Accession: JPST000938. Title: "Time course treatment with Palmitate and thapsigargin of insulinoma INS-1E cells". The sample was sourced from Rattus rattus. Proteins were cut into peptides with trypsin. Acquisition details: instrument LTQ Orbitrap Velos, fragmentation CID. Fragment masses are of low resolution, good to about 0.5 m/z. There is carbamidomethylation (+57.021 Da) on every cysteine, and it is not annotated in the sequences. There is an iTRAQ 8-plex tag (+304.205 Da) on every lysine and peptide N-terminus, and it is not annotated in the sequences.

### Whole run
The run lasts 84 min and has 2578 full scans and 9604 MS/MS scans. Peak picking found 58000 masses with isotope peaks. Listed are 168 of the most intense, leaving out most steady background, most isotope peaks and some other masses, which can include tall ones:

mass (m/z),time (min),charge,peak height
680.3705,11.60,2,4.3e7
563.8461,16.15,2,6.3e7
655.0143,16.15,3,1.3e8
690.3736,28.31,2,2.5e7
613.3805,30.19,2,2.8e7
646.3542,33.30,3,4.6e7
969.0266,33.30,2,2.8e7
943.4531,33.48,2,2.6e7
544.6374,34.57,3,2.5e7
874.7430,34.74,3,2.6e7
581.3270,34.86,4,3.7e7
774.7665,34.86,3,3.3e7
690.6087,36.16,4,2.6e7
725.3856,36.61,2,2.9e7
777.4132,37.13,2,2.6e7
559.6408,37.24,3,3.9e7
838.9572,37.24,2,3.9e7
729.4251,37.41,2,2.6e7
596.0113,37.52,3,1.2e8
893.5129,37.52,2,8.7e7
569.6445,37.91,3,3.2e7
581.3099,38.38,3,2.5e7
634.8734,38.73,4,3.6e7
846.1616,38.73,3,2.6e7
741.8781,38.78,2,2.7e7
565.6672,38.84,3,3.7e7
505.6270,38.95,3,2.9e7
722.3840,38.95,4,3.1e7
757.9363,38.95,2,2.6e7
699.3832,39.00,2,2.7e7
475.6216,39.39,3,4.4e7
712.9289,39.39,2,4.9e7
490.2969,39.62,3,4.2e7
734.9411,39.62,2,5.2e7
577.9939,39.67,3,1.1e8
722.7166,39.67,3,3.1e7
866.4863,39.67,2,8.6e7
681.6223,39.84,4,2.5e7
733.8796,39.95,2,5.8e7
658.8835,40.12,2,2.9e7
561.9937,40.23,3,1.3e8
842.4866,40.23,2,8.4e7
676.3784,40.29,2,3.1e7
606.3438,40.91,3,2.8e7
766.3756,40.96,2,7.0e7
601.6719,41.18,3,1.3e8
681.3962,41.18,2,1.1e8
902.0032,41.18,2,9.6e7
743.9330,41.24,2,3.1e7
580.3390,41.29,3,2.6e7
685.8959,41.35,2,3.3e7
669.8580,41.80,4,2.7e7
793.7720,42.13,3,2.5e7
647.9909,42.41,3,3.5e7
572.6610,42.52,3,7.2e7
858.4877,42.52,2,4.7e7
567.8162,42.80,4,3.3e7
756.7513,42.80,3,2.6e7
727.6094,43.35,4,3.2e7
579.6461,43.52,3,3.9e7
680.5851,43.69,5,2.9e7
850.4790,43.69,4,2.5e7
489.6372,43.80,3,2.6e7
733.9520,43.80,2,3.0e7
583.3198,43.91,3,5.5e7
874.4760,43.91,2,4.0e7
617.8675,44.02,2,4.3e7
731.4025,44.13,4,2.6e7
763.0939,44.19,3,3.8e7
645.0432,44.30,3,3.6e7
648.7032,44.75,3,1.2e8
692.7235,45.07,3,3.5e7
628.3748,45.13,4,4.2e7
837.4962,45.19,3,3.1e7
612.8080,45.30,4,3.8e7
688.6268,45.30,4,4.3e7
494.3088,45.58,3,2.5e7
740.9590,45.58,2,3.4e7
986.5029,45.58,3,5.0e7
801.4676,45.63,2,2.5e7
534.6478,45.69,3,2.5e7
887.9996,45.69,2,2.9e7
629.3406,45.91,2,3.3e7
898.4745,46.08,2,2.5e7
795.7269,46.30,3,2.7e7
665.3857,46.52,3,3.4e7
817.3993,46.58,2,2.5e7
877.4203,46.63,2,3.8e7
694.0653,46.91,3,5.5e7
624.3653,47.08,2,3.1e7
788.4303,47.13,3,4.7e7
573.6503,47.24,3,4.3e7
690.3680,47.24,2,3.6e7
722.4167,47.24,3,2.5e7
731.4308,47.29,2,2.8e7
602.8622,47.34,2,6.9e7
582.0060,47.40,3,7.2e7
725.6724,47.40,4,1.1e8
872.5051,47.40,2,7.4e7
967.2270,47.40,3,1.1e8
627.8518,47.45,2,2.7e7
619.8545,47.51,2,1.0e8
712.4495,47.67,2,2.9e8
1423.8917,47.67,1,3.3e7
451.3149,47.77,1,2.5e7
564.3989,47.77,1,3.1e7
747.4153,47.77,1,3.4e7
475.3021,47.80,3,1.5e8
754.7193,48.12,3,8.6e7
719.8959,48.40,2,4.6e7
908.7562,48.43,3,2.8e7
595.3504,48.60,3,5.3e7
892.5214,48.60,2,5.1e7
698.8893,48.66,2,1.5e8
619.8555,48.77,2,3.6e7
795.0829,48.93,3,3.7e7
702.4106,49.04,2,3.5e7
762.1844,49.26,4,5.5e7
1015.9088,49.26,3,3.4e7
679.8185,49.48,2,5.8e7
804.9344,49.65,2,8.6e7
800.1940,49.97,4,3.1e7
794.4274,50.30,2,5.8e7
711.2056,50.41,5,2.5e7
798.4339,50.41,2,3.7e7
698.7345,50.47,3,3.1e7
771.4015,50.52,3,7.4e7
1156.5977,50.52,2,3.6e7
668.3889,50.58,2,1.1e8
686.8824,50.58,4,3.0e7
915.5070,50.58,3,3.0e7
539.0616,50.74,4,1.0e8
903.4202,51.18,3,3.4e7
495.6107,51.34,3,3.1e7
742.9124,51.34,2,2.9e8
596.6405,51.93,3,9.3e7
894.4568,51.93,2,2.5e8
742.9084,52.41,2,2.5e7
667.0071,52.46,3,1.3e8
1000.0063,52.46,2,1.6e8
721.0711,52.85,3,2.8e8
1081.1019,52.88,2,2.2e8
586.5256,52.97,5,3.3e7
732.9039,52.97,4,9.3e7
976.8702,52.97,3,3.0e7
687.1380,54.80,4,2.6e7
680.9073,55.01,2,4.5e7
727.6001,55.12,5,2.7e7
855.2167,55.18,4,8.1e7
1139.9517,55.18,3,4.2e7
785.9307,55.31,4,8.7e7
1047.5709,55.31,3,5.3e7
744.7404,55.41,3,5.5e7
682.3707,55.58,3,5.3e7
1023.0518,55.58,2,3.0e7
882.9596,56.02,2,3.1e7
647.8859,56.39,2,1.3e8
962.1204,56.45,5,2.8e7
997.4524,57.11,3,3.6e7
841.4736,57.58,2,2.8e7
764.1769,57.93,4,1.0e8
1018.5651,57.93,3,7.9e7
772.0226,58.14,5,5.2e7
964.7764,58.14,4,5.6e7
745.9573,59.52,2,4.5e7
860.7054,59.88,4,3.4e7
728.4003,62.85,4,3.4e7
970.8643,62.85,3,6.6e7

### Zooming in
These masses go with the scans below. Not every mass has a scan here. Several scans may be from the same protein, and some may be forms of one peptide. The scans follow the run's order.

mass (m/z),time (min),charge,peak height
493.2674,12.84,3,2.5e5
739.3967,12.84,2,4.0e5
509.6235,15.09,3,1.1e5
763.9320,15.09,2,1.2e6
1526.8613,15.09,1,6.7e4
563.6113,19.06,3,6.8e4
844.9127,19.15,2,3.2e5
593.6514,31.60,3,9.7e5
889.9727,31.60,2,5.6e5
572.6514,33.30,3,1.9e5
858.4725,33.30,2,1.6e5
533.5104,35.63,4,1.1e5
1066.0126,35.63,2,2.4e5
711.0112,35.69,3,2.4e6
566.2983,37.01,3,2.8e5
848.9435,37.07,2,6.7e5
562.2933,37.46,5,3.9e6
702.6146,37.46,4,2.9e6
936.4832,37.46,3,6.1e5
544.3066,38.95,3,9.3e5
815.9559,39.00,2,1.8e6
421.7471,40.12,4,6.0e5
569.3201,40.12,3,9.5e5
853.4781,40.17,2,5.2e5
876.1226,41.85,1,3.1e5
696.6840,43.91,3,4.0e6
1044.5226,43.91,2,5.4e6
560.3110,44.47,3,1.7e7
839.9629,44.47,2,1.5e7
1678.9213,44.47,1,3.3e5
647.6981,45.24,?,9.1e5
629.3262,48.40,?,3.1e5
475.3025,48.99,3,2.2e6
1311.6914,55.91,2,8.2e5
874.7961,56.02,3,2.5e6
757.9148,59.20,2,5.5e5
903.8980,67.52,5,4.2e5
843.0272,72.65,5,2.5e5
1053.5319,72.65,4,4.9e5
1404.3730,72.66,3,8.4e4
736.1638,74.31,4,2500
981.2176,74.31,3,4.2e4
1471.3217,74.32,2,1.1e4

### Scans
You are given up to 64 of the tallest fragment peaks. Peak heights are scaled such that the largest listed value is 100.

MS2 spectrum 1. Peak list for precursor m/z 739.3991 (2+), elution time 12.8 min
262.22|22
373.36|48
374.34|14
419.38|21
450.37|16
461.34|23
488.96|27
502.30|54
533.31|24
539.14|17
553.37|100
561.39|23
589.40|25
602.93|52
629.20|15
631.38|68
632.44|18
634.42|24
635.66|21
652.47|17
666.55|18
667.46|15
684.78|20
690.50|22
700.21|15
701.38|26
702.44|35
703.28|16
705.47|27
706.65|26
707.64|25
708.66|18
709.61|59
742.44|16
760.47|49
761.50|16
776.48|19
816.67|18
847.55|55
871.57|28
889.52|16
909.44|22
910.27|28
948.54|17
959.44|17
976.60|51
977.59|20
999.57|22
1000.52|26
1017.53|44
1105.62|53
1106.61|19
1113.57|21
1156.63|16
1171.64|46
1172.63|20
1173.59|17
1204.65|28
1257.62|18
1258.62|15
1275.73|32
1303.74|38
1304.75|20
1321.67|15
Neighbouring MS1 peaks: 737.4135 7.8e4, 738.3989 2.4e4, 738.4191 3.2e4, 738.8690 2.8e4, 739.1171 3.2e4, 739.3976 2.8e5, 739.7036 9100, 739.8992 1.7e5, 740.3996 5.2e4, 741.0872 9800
Candidates:
1. RQEEEEVVR: 99%
Annotation: 373.36 -> y(3), 374.34 -> y(3)+i, 461.34 -> b(1), 488.96 -> b(5)^2, 502.30 -> y(4), 553.37 -> b(6)^2, 561.39 -> a(2), 589.40 -> b(2), 602.93 -> b(7)^2, 631.38 -> y(5), 632.44 -> y(5)+i, 690.50 -> a(3), 701.38 -> b(3)-NH3, 742.44 -> y(6)-H2O, 760.47 -> y(6), 761.50 -> y(6)+i, 847.55 -> b(4), 889.52 -> y(7), 948.54 -> a(5), 959.44 -> b(5)-NH3, 976.60 -> b(5), 977.59 -> b(5)+i, 999.57 -> y(8)-H2O, 1000.52 -> y(8)-NH3, 1017.53 -> y(8), 1105.62 -> b(6), 1106.61 -> b(6)+i, 1204.65 -> b(7), 1303.74 -> b(8), 1304.75 -> b(8)+i

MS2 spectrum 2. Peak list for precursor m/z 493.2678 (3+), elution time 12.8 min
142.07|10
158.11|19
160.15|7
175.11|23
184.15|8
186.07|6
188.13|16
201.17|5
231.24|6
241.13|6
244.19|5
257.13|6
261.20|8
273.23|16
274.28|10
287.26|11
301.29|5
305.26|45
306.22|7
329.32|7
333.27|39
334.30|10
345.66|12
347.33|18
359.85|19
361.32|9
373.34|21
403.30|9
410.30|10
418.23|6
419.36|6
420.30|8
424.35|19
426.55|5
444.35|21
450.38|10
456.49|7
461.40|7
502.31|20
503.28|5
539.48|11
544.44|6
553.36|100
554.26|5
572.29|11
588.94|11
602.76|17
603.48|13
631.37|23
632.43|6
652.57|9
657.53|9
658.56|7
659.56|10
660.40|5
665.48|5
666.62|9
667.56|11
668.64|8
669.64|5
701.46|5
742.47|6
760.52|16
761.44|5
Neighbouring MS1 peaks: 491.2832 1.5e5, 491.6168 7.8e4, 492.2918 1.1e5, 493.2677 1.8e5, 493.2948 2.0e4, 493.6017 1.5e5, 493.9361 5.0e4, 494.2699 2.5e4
The same neutral mass as scan 1, at another charge and at about the same time. The peaks in common include scan 1's b(1), b(6)^2, b(7)^2, y(3), y(4), y(5) and y(6).
Candidates:
1. RQEEEEVVR: 99%
Annotation: 158.11 -> y(1)-NH3, 175.11 -> y(1), 231.24 -> b(1)^2, 359.85 -> b(3)^2, 373.34 -> y(3), 424.35 -> b(4)^2, 461.40 -> b(1), 502.31 -> y(4), 503.28 -> y(4)+i, 553.36 -> b(6)^2, 572.29 -> b(2)-NH3, 602.76 -> b(7)^2, 631.37 -> y(5), 632.43 -> y(5)+i, 652.57 -> b(8)^2, 701.46 -> b(3)-NH3, 760.52 -> y(6), 761.44 -> y(6)+i

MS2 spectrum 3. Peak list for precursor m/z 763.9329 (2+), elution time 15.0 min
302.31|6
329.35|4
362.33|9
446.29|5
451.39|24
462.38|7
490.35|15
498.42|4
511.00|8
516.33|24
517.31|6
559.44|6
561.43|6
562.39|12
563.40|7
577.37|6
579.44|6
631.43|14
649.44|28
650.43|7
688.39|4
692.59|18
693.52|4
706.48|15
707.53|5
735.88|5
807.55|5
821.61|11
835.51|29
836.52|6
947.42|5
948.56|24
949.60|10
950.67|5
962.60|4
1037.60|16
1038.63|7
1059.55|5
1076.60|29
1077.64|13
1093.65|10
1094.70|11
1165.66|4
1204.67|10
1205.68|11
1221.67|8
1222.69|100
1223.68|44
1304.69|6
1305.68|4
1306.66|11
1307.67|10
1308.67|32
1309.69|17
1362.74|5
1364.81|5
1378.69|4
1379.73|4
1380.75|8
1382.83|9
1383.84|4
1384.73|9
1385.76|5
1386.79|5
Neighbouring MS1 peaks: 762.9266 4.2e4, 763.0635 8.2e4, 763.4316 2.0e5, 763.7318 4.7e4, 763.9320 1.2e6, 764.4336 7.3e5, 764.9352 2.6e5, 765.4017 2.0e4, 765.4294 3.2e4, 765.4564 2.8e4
Candidates:
1. GQSEEIQK: 99%
Annotation: 362.33 -> b(1), 451.39 -> y(1), 462.38 -> a(2), 490.35 -> b(2), 559.44 -> b(3)-H2O, 561.43 -> y(2)-H2O, 562.39 -> y(2)-NH3, 577.37 -> b(3), 579.44 -> y(2), 688.39 -> b(4)-H2O, 692.59 -> y(3), 693.52 -> y(3)+i, 706.48 -> b(4), 707.53 -> b(4)+i, 807.55 -> a(5), 821.61 -> y(4), 835.51 -> b(5), 836.52 -> b(5)+i, 948.56 -> b(6), 949.60 -> b(6)+i, 1037.60 -> y(6), 1038.63 -> y(6)+i, 1059.55 -> b(7)-NH3, 1076.60 -> b(7), 1077.64 -> b(7)+i, 1165.66 -> y(7)

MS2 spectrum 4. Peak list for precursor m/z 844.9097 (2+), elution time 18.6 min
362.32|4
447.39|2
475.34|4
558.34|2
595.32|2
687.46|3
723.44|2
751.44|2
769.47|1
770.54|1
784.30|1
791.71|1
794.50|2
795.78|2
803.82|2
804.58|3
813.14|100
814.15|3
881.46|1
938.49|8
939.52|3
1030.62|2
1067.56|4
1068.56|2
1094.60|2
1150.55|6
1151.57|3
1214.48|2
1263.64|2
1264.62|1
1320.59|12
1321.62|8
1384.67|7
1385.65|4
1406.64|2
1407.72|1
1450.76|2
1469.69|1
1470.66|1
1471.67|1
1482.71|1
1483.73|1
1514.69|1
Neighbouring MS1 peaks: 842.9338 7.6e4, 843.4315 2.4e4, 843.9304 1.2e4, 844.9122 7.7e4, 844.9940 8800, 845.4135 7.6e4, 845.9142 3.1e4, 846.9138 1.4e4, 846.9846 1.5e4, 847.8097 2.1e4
Candidates:
1. GLM(ox)EGSAQYQER: 90%
Annotation: 362.32 -> b(1), 447.39 -> a(2), 475.34 -> b(2), 595.32 -> y(4), 751.44 -> b(4), 794.50 -> y(6), 938.49 -> y(8), 939.52 -> y(8)+i, 1067.56 -> y(9), 1068.56 -> y(9)+i, 1094.60 -> b(8), 1214.48 -> y(10)

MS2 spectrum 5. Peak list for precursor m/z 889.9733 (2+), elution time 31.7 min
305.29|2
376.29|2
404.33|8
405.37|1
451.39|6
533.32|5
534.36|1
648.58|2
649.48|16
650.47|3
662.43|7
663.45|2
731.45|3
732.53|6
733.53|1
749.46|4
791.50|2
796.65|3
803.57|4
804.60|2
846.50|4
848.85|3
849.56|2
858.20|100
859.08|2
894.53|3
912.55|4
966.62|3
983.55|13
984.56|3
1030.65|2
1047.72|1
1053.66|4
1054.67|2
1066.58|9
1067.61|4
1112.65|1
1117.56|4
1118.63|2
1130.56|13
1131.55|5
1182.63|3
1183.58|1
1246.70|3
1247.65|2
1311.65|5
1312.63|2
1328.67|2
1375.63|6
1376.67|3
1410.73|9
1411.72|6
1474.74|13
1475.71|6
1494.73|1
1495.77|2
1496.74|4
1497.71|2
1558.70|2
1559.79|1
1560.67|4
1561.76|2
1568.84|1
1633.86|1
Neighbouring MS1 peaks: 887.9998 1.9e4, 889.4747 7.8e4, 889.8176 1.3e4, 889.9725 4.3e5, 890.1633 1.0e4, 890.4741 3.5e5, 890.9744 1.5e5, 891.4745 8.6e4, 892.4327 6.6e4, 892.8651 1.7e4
Candidates:
1. VEESYAM(ox)PTK: 99%
Annotation: 376.29 -> a(1), 404.33 -> b(1), 405.37 -> b(1)+i, 451.39 -> y(1), 533.32 -> b(2), 649.48 -> y(3), 650.47 -> y(3)+i, 662.43 -> b(3), 663.45 -> b(3)+i, 731.45 -> b(4)-H2O, 749.46 -> b(4), 796.65 -> y(4), 849.56 -> y(5)-H2O, 894.53 -> b(5)-H2O, 912.55 -> b(5), 983.55 -> b(6), 984.56 -> b(6)+i, 1030.65 -> y(6), 1117.56 -> y(7), 1118.63 -> y(7)+i, 1130.56 -> b(7), 1131.55 -> b(7)+i, 1246.70 -> y(8), 1247.65 -> y(8)+i, 1311.65 -> b(9)-NH3, 1312.63 -> b(9)-NH3+i, 1328.67 -> b(9), 1375.63 -> y(9), 1376.67 -> y(9)+i

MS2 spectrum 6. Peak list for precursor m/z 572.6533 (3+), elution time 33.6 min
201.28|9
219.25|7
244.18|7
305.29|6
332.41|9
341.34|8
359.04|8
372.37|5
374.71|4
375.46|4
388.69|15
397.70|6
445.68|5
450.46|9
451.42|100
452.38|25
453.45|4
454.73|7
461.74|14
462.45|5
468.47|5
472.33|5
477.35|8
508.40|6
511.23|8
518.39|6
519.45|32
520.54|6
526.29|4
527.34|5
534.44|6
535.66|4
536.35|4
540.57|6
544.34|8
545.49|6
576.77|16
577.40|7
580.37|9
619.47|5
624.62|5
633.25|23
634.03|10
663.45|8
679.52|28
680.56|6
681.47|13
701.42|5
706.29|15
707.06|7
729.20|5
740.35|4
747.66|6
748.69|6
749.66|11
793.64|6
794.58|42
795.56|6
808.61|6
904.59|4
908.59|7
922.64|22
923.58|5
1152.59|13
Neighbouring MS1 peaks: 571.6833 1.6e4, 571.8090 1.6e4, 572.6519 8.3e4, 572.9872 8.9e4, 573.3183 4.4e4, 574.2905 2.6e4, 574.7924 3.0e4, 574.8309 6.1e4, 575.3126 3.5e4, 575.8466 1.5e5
Candidates:
1. M(ox)QTINEDLK: 99%
Annotation: 341.34 -> b(3)^2, 451.42 -> y(1), 461.74 -> y(5)^2, 518.39 -> y(6)^2, 519.45 -> b(6)^2, 576.77 -> b(7)^2, 580.37 -> b(2), 633.25 -> y(8)^2 or b(8)^2, 663.45 -> b(3)-H2O, 679.52 -> y(3), 680.56 -> y(3)+i, 681.47 -> b(3), 794.58 -> b(4), 795.56 -> b(4)+i, 808.61 -> y(4), 904.59 -> y(5)-H2O, 908.59 -> b(5), 922.64 -> y(5), 923.58 -> y(5)+i, 1152.59 -> b(7)

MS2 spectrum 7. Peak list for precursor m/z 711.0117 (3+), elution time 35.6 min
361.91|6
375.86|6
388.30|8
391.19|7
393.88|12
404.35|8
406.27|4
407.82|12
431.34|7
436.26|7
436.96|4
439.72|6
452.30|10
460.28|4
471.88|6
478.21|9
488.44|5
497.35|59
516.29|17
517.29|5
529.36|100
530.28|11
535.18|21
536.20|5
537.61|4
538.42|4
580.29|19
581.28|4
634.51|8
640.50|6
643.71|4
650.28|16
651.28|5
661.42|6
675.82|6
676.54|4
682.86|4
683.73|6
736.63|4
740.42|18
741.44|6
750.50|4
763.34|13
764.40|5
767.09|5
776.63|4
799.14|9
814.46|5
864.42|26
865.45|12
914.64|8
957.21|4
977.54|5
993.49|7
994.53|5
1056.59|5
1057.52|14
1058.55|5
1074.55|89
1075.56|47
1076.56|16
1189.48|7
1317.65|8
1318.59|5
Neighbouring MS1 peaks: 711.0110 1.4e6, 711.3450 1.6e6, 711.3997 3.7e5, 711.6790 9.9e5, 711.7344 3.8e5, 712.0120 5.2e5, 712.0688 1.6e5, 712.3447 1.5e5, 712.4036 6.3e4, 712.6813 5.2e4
Candidates:
1. M(ox)QPHGADPLTLDECAR: 99%
Annotation: 388.30 -> y(3)-H2O, 406.27 -> y(3), 407.82 -> b(4)^2, 436.26 -> b(5)^2, 452.30 -> b(1), 471.88 -> b(6)^2, 529.36 -> b(7)^2, 535.18 -> y(4), 536.20 -> y(4)+i, 580.29 -> b(2), 581.28 -> b(2)+i, 634.51 -> b(9)^2, 650.28 -> y(5), 651.28 -> y(5)+i, 763.34 -> y(6), 764.40 -> y(6)+i, 776.63 -> y(14)^2, 799.14 -> b(12)^2, 814.46 -> b(4), 864.42 -> y(7), 865.45 -> y(7)+i, 977.54 -> y(8), 1057.52 -> b(7), 1058.55 -> b(7)+i, 1074.55 -> y(9), 1075.56 -> y(9)+i, 1189.48 -> y(10), 1317.65 -> y(12), 1318.59 -> y(12)+i

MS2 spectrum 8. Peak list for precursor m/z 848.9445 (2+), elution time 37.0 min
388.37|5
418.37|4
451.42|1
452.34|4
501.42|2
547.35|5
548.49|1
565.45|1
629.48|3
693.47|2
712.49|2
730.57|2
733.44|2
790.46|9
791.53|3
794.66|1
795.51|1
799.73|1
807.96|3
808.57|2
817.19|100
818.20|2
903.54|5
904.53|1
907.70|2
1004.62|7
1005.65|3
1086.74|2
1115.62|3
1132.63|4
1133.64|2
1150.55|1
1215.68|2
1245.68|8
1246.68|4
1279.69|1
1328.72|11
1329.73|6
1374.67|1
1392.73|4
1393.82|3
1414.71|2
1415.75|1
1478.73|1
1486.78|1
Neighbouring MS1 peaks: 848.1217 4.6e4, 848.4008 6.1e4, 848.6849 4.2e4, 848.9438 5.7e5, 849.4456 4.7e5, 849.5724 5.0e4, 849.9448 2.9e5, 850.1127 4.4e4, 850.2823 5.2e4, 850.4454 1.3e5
Candidates:
1. M(ox)LQTLGGEEGVSR: 99%
Annotation: 418.37 -> y(4), 452.34 -> b(1), 565.45 -> b(2), 693.47 -> b(3), 733.44 -> y(7), 790.46 -> y(8), 791.53 -> y(8)+i, 903.54 -> y(9), 904.53 -> y(9)+i, 1115.62 -> y(11)-NH3, 1245.68 -> y(12), 1246.68 -> y(12)+i, 1279.69 -> b(9)

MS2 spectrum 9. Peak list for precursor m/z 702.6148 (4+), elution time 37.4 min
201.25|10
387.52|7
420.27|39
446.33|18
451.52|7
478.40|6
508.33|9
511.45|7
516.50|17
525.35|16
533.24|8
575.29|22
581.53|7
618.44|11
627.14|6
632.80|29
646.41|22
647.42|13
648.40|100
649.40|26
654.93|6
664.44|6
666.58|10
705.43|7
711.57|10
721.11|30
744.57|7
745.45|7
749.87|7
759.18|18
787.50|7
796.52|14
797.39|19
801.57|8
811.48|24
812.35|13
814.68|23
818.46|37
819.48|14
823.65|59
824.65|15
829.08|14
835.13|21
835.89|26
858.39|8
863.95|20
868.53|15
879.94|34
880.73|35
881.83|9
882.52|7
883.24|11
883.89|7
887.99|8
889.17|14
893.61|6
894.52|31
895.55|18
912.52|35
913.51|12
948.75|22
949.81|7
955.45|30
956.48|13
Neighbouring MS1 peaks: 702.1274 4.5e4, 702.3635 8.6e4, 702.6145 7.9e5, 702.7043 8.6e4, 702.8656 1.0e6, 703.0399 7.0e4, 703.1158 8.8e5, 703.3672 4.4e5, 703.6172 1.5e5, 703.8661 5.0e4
Candidates:
1. DLDYTHLEEKHNEEALSR: 99%
Annotation: 420.27 -> b(1), 446.33 -> y(4), 478.40 -> y(8)^2, 525.35 -> b(6)^2, 533.24 -> b(2), 575.29 -> y(5), 646.41 -> b(8)^2, 648.40 -> b(3), 649.40 -> b(3)+i, 666.58 -> y(14)^3, 759.18 -> y(10)^2 or y(16)^3, 811.48 -> b(4), 812.35 -> b(4)+i, 818.46 -> y(7), 819.48 -> y(7)+i, 823.65 -> y(11)^2, 879.94 -> y(12)^2, 894.52 -> b(5)-H2O, 895.55 -> b(5)-H2O+i, 912.52 -> b(5), 913.51 -> b(5)+i, 948.75 -> y(13)^2, 955.45 -> y(8), 956.48 -> y(8)+i

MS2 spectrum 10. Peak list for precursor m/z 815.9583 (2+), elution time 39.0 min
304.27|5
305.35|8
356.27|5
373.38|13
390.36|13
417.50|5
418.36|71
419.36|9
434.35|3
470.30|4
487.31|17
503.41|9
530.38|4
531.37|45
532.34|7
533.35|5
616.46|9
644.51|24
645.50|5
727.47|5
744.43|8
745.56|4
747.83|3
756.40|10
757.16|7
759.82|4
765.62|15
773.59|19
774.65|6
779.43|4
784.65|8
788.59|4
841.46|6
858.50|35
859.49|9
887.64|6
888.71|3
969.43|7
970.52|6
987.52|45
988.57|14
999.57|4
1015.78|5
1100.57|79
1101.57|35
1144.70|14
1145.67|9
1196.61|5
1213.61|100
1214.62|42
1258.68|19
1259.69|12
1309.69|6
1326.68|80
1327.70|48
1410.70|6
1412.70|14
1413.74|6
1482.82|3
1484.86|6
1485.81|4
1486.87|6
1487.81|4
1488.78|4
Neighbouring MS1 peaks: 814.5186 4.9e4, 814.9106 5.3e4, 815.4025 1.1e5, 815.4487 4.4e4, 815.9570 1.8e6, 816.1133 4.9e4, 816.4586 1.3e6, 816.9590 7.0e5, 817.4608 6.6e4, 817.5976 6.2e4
Candidates:
1. LIIENQENPRT: 99%
Annotation: 356.27 -> y(3)-NH3, 373.38 -> y(3), 390.36 -> a(1), 418.36 -> b(1), 419.36 -> b(1)+i, 470.30 -> y(4)-NH3, 487.31 -> y(4), 503.41 -> a(2), 531.37 -> b(2), 532.34 -> b(2)+i, 616.46 -> a(3) or y(5), 644.51 -> b(3), 645.50 -> b(3)+i, 727.47 -> y(6)-NH3, 744.43 -> y(6), 773.59 -> b(4), 774.65 -> b(4)+i, 841.46 -> y(7)-NH3, 858.50 -> y(7), 859.49 -> y(7)+i, 887.64 -> b(5), 888.71 -> b(5)+i, 969.43 -> y(8)-H2O, 987.52 -> y(8), 988.57 -> y(8)+i, 1015.78 -> b(6), 1100.57 -> y(9), 1101.57 -> y(9)+i, 1144.70 -> b(7), 1145.67 -> b(7)+i, 1196.61 -> y(10)-NH3, 1213.61 -> y(10), 1214.62 -> y(10)+i, 1258.68 -> b(8), 1259.69 -> b(8)+i

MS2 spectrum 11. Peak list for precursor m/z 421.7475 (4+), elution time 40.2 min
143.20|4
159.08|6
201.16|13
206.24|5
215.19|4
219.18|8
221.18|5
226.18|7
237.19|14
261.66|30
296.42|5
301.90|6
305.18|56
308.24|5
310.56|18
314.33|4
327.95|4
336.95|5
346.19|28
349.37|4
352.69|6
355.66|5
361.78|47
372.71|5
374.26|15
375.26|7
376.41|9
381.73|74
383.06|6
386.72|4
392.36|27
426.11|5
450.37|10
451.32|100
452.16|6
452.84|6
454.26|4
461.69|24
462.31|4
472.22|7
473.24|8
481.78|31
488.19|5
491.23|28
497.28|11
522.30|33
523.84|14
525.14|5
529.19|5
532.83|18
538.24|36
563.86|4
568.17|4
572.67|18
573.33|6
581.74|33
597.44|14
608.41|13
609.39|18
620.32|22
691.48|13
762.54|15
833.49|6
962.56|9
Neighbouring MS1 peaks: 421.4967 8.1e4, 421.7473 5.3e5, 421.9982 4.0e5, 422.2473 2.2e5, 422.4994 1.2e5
Candidates:
1. SVEAAAELSAK: 99%
Annotation: 226.18 -> y(1)^2, 261.66 -> y(2)^2, 305.18 -> y(3)^2, 346.19 -> b(4)^2, 361.78 -> y(4)^2, 381.73 -> b(5)^2, 392.36 -> b(1), 451.32 -> y(1), 452.16 -> y(1)+i, 461.69 -> y(6)^2, 481.78 -> b(7)^2, 491.23 -> b(2), 497.28 -> y(7)^2, 522.30 -> y(2), 523.84 -> y(8)-H2O^2, 532.83 -> y(8)^2, 538.24 -> b(8)^2, 581.74 -> b(9)^2, 597.44 -> y(9)^2, 608.41 -> b(10)-H2O^2, 609.39 -> y(3), 620.32 -> b(3), 691.48 -> b(4), 762.54 -> b(5), 833.49 -> b(6), 962.56 -> b(7)

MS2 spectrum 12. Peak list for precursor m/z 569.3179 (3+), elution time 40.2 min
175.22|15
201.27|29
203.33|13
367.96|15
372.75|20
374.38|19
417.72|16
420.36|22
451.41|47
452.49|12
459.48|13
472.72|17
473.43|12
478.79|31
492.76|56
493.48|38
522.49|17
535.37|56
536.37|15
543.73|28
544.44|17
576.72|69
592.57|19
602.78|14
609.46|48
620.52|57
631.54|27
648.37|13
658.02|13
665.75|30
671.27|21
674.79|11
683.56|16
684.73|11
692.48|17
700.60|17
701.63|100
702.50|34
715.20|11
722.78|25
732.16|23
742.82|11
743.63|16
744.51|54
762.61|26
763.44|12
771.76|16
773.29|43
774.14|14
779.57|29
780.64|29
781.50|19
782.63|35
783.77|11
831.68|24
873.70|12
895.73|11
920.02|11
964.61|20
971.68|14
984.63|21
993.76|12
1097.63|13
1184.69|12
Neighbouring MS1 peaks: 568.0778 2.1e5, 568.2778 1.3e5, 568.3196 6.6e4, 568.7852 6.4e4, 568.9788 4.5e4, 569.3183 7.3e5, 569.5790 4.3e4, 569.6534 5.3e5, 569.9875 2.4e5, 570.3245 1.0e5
Compared with scan 11, the neutral mass is about 21.97 Da heavier. Recurring here: that scan's b(3), b(5), y(1), y(2) and y(3). Moved by the same mass, divided by the ion's charge: that scan's b(7) to 984.63, b(7)^2 to 492.76.
Candidates:
1. SVEAAAELSAK + a sodium ion in place of a proton (+21.982 Da) (site open): 90%
Annotation: 417.72 -> b(6)^2, 451.41 -> y(1), 452.49 -> y(1)+i, 492.76 -> b(7)^2, 522.49 -> y(2), 592.57 -> a(3) or y(3)-NH3, 609.46 -> y(3), 620.52 -> b(3), 658.02 -> y(10)^2, 762.61 -> b(5), 763.44 -> b(5)+i, 873.70 -> y(5), 984.63 -> b(7), 1097.63 -> b(8), 1184.69 -> b(9)

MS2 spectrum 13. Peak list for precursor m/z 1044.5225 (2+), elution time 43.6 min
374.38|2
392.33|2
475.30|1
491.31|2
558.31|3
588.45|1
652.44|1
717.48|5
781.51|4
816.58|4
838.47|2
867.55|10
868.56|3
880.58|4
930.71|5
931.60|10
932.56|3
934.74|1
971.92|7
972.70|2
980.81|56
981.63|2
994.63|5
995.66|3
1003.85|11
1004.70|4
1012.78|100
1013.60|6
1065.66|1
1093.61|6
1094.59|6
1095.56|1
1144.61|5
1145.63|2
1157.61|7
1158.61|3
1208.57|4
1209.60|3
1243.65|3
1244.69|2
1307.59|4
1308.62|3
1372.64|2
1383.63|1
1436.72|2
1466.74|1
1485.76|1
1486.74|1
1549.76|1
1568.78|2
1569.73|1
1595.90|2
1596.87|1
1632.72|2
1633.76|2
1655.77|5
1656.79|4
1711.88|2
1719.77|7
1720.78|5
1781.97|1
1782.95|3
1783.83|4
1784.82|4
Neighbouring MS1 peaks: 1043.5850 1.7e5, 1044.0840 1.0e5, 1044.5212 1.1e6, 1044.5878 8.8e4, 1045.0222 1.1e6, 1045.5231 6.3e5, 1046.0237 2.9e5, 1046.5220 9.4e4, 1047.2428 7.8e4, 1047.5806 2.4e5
Candidates:
1. SM(ox)LEVNYPM(ox)ENGIVR: 90%
Annotation: 392.33 -> b(1), 558.31 -> y(5), 652.44 -> b(3), 781.51 -> b(4), 816.58 -> y(7)-H2O, 880.58 -> b(5), 931.60 -> y(8), 932.56 -> y(8)+i, 994.63 -> b(6), 995.66 -> b(6)+i, 1157.61 -> b(7), 1158.61 -> b(7)+i, 1208.57 -> y(10), 1209.60 -> y(10)+i, 1307.59 -> y(11), 1308.62 -> y(11)+i

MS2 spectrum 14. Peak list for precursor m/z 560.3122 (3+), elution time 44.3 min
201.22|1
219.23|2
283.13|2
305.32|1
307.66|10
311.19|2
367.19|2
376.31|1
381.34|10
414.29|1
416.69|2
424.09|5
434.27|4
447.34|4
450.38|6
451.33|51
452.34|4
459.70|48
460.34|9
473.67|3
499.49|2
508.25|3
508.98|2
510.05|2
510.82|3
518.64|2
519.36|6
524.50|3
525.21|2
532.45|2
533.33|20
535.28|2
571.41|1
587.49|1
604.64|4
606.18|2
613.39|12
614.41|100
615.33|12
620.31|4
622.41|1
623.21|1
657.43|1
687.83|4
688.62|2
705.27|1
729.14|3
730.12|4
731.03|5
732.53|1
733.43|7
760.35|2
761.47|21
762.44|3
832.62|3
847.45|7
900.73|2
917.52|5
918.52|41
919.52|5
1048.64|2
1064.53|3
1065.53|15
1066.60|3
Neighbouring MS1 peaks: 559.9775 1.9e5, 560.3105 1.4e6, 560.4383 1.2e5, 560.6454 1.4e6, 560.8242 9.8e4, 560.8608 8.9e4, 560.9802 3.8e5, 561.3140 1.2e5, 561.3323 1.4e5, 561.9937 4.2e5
Candidates:
1. EEGLNAFYK: 99%
Annotation: 307.66 -> y(2)^2, 367.19 -> b(4)^2, 381.34 -> y(3)^2, 451.33 -> y(1), 452.34 -> y(1)+i, 459.70 -> b(6)^2, 533.33 -> b(7)^2, 614.41 -> y(2), 615.33 -> y(2)+i, 620.31 -> b(3), 733.43 -> b(4), 761.47 -> y(3), 762.44 -> y(3)+i, 832.62 -> y(4), 847.45 -> b(5), 918.52 -> b(6), 919.52 -> b(6)+i, 1065.53 -> b(7), 1066.60 -> b(7)+i

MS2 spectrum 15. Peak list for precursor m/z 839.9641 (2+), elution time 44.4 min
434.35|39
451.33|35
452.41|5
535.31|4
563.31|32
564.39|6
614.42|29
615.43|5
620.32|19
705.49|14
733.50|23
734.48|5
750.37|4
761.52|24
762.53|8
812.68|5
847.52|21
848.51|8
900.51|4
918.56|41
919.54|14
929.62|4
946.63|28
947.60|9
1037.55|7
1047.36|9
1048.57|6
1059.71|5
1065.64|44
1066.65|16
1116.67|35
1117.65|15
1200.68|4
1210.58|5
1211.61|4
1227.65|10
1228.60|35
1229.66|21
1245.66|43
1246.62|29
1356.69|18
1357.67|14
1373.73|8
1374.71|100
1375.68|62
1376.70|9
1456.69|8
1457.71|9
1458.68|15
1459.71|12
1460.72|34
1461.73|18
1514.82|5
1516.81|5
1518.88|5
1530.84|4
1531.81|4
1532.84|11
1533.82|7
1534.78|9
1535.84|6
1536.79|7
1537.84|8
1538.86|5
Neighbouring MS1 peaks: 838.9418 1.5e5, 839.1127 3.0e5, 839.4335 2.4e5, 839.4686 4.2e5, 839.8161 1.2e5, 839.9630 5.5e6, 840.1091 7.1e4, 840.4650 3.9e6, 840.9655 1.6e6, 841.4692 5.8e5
Same neutral mass as scan 14, in a different charge state and at about the same time. The peaks in common include scan 14's b(3), b(4), b(5), b(6), b(7), y(1), y(2) and y(3).
Candidates:
1. EEGLNAFYK: 99%
Annotation: 434.35 -> b(1), 451.33 -> y(1), 452.41 -> y(1)+i, 535.31 -> a(2), 563.31 -> b(2), 564.39 -> b(2)+i, 614.42 -> y(2), 615.43 -> y(2)+i, 620.32 -> b(3), 705.49 -> a(4), 733.50 -> b(4), 734.48 -> b(4)+i, 761.52 -> y(3), 762.53 -> y(3)+i, 847.52 -> b(5), 848.51 -> b(5)+i, 900.51 -> b(6)-H2O, 918.56 -> b(6), 919.54 -> b(6)+i, 929.62 -> y(5)-NH3, 946.63 -> y(5), 947.60 -> y(5)+i, 1037.55 -> a(7), 1059.71 -> y(6), 1065.64 -> b(7), 1066.65 -> b(7)+i, 1116.67 -> y(7), 1117.65 -> y(7)+i, 1200.68 -> a(8), 1210.58 -> b(8)-H2O, 1227.65 -> y(8)-H2O, 1228.60 -> b(8), 1229.66 -> b(8)+i, 1245.66 -> y(8), 1246.62 -> y(8)+i

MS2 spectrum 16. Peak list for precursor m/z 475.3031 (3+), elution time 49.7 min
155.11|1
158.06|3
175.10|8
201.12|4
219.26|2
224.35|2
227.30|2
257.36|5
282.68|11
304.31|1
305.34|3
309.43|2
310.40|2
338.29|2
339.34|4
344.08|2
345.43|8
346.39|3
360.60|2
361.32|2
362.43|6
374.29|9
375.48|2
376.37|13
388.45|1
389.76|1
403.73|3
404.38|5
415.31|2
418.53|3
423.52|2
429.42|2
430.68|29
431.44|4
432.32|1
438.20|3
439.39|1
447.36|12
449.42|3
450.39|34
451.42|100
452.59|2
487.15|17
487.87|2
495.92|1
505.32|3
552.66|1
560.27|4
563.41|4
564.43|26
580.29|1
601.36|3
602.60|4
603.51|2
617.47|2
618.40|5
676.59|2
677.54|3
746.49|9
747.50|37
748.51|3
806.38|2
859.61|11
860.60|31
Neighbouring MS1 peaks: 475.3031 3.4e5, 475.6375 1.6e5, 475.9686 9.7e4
Candidates:
1. EALELLK: 80%
2. other: 20%
Annotation: 282.68 -> y(2)^2, 339.34 -> y(3)^2, 374.29 -> b(4)^2, 430.68 -> b(5)^2, 451.42 -> y(1), 452.59 -> y(1)+i, 505.32 -> b(2), 564.43 -> y(2), 618.40 -> b(3), 677.54 -> y(3), 747.50 -> b(4), 748.51 -> b(4)+i, 860.60 -> b(5)

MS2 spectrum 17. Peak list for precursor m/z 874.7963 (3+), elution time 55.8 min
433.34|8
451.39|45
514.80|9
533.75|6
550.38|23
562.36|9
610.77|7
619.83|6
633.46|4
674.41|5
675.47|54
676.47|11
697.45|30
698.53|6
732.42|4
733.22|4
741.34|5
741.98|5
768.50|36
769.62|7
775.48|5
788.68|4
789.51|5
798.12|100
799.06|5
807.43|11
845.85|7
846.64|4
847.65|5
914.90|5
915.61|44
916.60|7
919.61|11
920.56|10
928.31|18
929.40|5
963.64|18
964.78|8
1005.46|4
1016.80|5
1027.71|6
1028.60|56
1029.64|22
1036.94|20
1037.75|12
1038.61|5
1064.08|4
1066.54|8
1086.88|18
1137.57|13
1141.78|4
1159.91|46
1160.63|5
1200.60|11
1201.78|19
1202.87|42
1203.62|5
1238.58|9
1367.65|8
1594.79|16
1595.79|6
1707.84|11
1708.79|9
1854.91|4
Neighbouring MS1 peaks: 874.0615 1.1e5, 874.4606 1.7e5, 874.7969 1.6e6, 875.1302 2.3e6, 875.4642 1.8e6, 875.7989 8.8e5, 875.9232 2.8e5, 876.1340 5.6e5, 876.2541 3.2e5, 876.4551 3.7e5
Candidates:
1. QELPFM(ox)ATENIIM(diox)AMVK: 50%
2. QELPFM(ox)ATENIIMAM(diox)VK: 30%
3. QELP(ox)FMATENIIMAM(diox)VK: 5%
Positional isomers that this scan does not fully resolve.
Annotation for the leading candidate: 451.39 -> y(1), 514.80 -> y(6)^2, 550.38 -> y(2), 562.36 -> b(2), 610.77 -> b(8)-H2O^2, 675.47 -> b(3), 676.47 -> b(3)+i, 732.42 -> b(10)-H2O^2, 741.34 -> b(10)^2, 798.12 -> b(11)^2, 915.61 -> y(5), 916.60 -> y(5)+i, 919.61 -> b(5), 1028.60 -> y(6), 1029.64 -> y(6)+i, 1036.94 -> b(15)^2, 1066.54 -> b(6), 1086.88 -> b(16)^2 or y(16)-H2O^2, 1137.57 -> b(7), 1141.78 -> y(7), 1238.58 -> b(8), 1367.65 -> b(9), 1594.79 -> b(11), 1595.79 -> b(11)+i, 1707.84 -> b(12), 1708.79 -> b(12)+i

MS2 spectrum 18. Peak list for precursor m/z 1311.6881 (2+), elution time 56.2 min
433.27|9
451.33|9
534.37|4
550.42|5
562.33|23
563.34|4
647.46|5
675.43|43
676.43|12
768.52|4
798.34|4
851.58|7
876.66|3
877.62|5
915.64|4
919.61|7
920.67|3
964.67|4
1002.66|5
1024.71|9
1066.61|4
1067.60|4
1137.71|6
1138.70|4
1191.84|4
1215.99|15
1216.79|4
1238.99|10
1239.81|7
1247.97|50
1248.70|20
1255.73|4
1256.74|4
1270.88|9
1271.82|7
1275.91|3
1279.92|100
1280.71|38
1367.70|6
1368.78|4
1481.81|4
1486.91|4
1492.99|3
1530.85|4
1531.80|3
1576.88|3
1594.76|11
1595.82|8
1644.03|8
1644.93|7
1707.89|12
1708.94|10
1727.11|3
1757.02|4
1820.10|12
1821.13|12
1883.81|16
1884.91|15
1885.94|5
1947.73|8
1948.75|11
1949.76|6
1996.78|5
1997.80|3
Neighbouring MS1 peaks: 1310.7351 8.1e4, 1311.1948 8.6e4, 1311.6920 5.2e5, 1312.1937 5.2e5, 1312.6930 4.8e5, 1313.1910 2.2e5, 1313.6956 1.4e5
Candidates:
1. QELPFM(ox)ATENIIM(diox)AMVK: 50%
2. QELPFM(ox)ATENIIMAM(diox)VK: 35%
Positional isomers that this scan does not fully resolve.
Annotation for the leading candidate: 433.27 -> b(1), 451.33 -> y(1), 534.37 -> a(2), 550.42 -> y(2), 562.33 -> b(2), 563.34 -> b(2)+i, 647.46 -> a(3), 675.43 -> b(3), 676.43 -> b(3)+i, 915.64 -> y(5), 919.61 -> b(5), 920.67 -> b(5)+i, 1066.61 -> b(6), 1137.71 -> b(7), 1138.70 -> b(7)+i, 1255.73 -> y(8), 1481.81 -> b(10), 1576.88 -> b(11)-H2O, 1594.76 -> b(11), 1595.82 -> b(11)+i, 1707.89 -> b(12), 1708.94 -> b(12)+i

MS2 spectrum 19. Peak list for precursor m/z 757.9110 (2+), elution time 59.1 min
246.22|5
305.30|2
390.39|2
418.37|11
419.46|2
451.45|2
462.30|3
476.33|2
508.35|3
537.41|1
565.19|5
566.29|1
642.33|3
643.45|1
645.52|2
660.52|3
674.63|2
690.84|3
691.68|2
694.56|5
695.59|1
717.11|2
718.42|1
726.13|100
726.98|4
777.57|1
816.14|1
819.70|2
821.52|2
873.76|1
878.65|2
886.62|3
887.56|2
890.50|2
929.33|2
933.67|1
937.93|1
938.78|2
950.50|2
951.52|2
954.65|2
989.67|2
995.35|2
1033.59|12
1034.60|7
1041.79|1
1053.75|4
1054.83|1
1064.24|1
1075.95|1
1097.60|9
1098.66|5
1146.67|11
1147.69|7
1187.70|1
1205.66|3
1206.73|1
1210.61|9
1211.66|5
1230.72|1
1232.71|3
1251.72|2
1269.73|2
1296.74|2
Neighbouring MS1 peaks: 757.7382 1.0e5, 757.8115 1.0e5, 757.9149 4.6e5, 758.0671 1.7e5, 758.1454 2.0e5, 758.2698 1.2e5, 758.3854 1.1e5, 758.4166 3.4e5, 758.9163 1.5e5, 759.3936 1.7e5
Candidates:
1. LFEM(ox)LVSEAR: 90%
Annotation: 246.22 -> y(2), 418.37 -> b(1), 419.46 -> b(1)+i, 462.30 -> y(4), 694.56 -> b(3), 695.59 -> b(3)+i, 950.50 -> y(8), 951.52 -> y(8)+i, 1053.75 -> b(6), 1054.83 -> b(6)+i, 1097.60 -> y(9), 1098.66 -> y(9)+i, 1269.73 -> b(8)

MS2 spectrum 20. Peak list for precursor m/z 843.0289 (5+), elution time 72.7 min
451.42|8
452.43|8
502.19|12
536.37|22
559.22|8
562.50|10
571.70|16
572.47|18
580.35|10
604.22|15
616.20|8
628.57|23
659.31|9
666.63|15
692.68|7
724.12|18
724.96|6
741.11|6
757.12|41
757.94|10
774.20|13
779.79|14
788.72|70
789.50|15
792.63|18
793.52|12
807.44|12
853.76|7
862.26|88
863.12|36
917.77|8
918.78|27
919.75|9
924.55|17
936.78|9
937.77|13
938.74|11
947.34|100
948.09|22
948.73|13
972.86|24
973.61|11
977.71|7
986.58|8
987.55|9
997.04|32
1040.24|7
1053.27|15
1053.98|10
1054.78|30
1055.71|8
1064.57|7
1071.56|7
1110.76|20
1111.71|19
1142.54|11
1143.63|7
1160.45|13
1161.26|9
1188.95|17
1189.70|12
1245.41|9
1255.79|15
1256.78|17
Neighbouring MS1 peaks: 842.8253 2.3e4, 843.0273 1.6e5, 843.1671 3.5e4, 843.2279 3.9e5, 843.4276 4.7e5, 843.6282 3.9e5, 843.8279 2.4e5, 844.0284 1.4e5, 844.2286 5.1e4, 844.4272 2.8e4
Candidates:
1. FQSSAVM(ox)ALQEACEAYLVGLFEDTNLCAIHAK: 99%
Annotation: 451.42 -> y(1), 452.43 -> b(1), 580.35 -> b(2), 616.20 -> y(8)^2, 659.31 -> y(3), 666.63 -> y(9)^2, 724.12 -> y(10)^2, 757.12 -> y(17)^3 or b(11)^2, 788.72 -> y(11)^2, 807.44 -> b(5)-H2O, 862.26 -> y(12)^2, 918.78 -> y(13)^2, 924.55 -> b(6), 947.34 -> y(14)^2, 1053.27 -> y(16)^2, 1053.98 -> b(16)^2, 1071.56 -> b(7), 1110.76 -> b(17)^2, 1142.54 -> b(8), 1143.63 -> b(8)+i, 1160.45 -> b(18)^2, 1188.95 -> b(19)^2, 1245.41 -> b(20)^2, 1255.79 -> b(9)

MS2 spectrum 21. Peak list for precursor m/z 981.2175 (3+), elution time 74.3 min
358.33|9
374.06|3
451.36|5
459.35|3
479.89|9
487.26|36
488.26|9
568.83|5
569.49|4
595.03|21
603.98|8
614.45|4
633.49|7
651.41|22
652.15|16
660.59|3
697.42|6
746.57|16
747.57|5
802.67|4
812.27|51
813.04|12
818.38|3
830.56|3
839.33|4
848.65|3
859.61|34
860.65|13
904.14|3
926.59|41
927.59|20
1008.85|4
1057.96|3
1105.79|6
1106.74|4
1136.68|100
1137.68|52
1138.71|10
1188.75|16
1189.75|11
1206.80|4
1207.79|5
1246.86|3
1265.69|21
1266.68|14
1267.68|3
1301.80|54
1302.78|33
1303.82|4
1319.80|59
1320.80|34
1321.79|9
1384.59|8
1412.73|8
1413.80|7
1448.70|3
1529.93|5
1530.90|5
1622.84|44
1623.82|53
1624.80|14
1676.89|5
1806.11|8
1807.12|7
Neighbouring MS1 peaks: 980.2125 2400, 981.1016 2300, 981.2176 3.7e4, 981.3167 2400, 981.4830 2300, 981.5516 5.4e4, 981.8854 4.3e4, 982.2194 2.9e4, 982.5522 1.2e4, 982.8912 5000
Candidates:
1. EAQLLVFTIPIFEPLPSQYYIR: 99%
Annotation: 451.36 -> y(3), 479.89 -> b(6)^2, 487.26 -> b(2)-H2O, 488.26 -> b(2)-H2O+i, 568.83 -> y(9)^2, 614.45 -> y(4), 746.57 -> b(4), 747.57 -> b(4)+i, 812.27 -> y(13)^2, 839.33 -> b(12)^2, 859.61 -> b(5), 860.65 -> b(5)+i, 926.59 -> y(7), 927.59 -> y(7)+i, 1008.85 -> b(15)^2, 1105.79 -> b(7), 1106.74 -> b(7)+i, 1136.68 -> y(9), 1137.68 -> y(9)+i, 1188.75 -> b(8)-H2O, 1206.80 -> b(8), 1265.69 -> y(10), 1266.68 -> y(10)+i, 1301.80 -> b(9)-H2O, 1302.78 -> b(9)-H2O+i, 1319.80 -> b(9), 1320.80 -> b(9)+i, 1384.59 -> b(21)^2, 1412.73 -> y(11), 1413.80 -> y(11)+i, 1529.93 -> b(11), 1530.90 -> b(11)+i, 1622.84 -> y(13), 1623.82 -> y(13)+i, 1676.89 -> b(12), 1806.11 -> b(13), 1807.12 -> b(13)+i

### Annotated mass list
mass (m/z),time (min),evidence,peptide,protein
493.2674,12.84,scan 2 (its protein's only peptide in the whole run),RQEEEEVVR,Ythdf1 (rests on one peptide)
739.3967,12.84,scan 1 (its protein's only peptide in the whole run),RQEEEEVVR,Ythdf1 (rests on one peptide)
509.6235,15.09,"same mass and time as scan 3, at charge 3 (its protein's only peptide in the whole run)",GQSEEIQK,Rpl24 (rests on one peptide)
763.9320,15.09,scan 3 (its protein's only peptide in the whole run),GQSEEIQK,Rpl24 (rests on one peptide)
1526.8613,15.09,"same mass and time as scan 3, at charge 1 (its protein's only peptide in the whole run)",GQSEEIQK,Rpl24 (rests on one peptide)
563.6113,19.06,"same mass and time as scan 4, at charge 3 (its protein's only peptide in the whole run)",GLM(ox)EGSAQYQER,Ecd (rests on one peptide)
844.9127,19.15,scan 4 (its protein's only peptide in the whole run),GLM(ox)EGSAQYQER,Ecd (rests on one peptide)
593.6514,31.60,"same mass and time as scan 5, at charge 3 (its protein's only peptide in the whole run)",VEESYAM(ox)PTK,Mrpl48 (rests on one peptide)
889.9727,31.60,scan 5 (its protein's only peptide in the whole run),VEESYAM(ox)PTK,Mrpl48 (rests on one peptide)
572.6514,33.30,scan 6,M(ox)QTINEDLK,Ascc3
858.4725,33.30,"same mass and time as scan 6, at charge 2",M(ox)QTINEDLK,Ascc3
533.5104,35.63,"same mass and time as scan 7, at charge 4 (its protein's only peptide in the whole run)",M(ox)QPHGADPLTLDECAR,Tfip11 (rests on one peptide)
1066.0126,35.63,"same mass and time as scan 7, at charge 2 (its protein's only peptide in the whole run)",M(ox)QPHGADPLTLDECAR,Tfip11 (rests on one peptide)
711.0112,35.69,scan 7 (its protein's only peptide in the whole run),M(ox)QPHGADPLTLDECAR,Tfip11 (rests on one peptide)
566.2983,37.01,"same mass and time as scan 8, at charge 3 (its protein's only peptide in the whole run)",M(ox)LQTLGGEEGVSR,Gtf3c5 (rests on one peptide)
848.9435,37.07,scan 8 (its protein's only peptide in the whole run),M(ox)LQTLGGEEGVSR,Gtf3c5 (rests on one peptide)
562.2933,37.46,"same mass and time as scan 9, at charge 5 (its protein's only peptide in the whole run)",DLDYTHLEEKHNEEALSR,Eea1 (rests on one peptide)
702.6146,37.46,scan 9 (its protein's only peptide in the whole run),DLDYTHLEEKHNEEALSR,Eea1 (rests on one peptide)
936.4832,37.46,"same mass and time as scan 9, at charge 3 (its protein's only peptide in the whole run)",DLDYTHLEEKHNEEALSR,Eea1 (rests on one peptide)
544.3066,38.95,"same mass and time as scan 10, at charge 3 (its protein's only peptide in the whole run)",LIIENQENPRT,Lyrm4 (rests on one peptide)
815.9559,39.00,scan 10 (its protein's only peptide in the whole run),LIIENQENPRT,Lyrm4 (rests on one peptide)
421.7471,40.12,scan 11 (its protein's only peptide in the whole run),SVEAAAELSAK,Ptms (rests on one peptide)
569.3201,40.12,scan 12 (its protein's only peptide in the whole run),"SVEAAAELSAK plus a sodium ion in place of a proton (+21.982 Da), site not determined",Ptms (rests on one peptide)
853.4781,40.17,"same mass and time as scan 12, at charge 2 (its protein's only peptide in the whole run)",SVEAAAELSAK with a sodium ion in place of a proton (+21.982 Da) (unlocalised),Ptms (rests on one peptide)
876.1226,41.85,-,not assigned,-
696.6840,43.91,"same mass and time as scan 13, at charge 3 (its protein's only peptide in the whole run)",SM(ox)LEVNYPM(ox)ENGIVR,Actr2 (rests on one peptide)
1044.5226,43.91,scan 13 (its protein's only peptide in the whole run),SM(ox)LEVNYPM(ox)ENGIVR,Actr2 (rests on one peptide)
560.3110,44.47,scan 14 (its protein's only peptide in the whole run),EEGLNAFYK,Slc25a3 (rests on one peptide)
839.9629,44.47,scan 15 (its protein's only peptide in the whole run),EEGLNAFYK,Slc25a3 (rests on one peptide)
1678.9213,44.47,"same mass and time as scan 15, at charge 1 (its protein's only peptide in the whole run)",EEGLNAFYK,Slc25a3 (rests on one peptide)
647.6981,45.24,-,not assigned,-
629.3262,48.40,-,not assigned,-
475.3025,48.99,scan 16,EALELLK (uncertain),-
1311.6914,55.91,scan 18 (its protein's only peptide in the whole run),QELPFM(ox)ATENIIM(diox)AMVK (site uncertain),Adsl (rests on one peptide)
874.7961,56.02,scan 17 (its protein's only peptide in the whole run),QELPFM(ox)ATENIIM(diox)AMVK (site uncertain),Adsl (rests on one peptide)
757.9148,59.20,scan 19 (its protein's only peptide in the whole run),LFEM(ox)LVSEAR,Fhip1b (rests on one peptide)
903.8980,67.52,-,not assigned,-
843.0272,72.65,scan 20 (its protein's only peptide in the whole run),FQSSAVM(ox)ALQEACEAYLVGLFEDTNLCAIHAK,Histone H3.1 (Q6LED0) (rests on one peptide)
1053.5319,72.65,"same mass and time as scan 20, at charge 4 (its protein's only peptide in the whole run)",FQSSAVM(ox)ALQEACEAYLVGLFEDTNLCAIHAK,Histone H3.1 (Q6LED0) (rests on one peptide)
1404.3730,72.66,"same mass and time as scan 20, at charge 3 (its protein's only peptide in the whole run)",FQSSAVM(ox)ALQEACEAYLVGLFEDTNLCAIHAK,Histone H3.1 (Q6LED0) (rests on one peptide)
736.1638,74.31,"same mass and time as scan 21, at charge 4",EAQLLVFTIPIFEPLPSQYYIR,Ascc3
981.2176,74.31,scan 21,EAQLLVFTIPIFEPLPSQYYIR,Ascc3
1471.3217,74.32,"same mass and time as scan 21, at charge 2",EAQLLVFTIPIFEPLPSQYYIR,Ascc3

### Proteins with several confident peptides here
- Scans 6 and 21: 2 peptides of Activating signal cointegrator 1 complex subunit 3 (Ascc3, F1LPQ2, Rattus norvegicus). These scans cover residues 63-71 and 1250-1271 of its 2197 residues.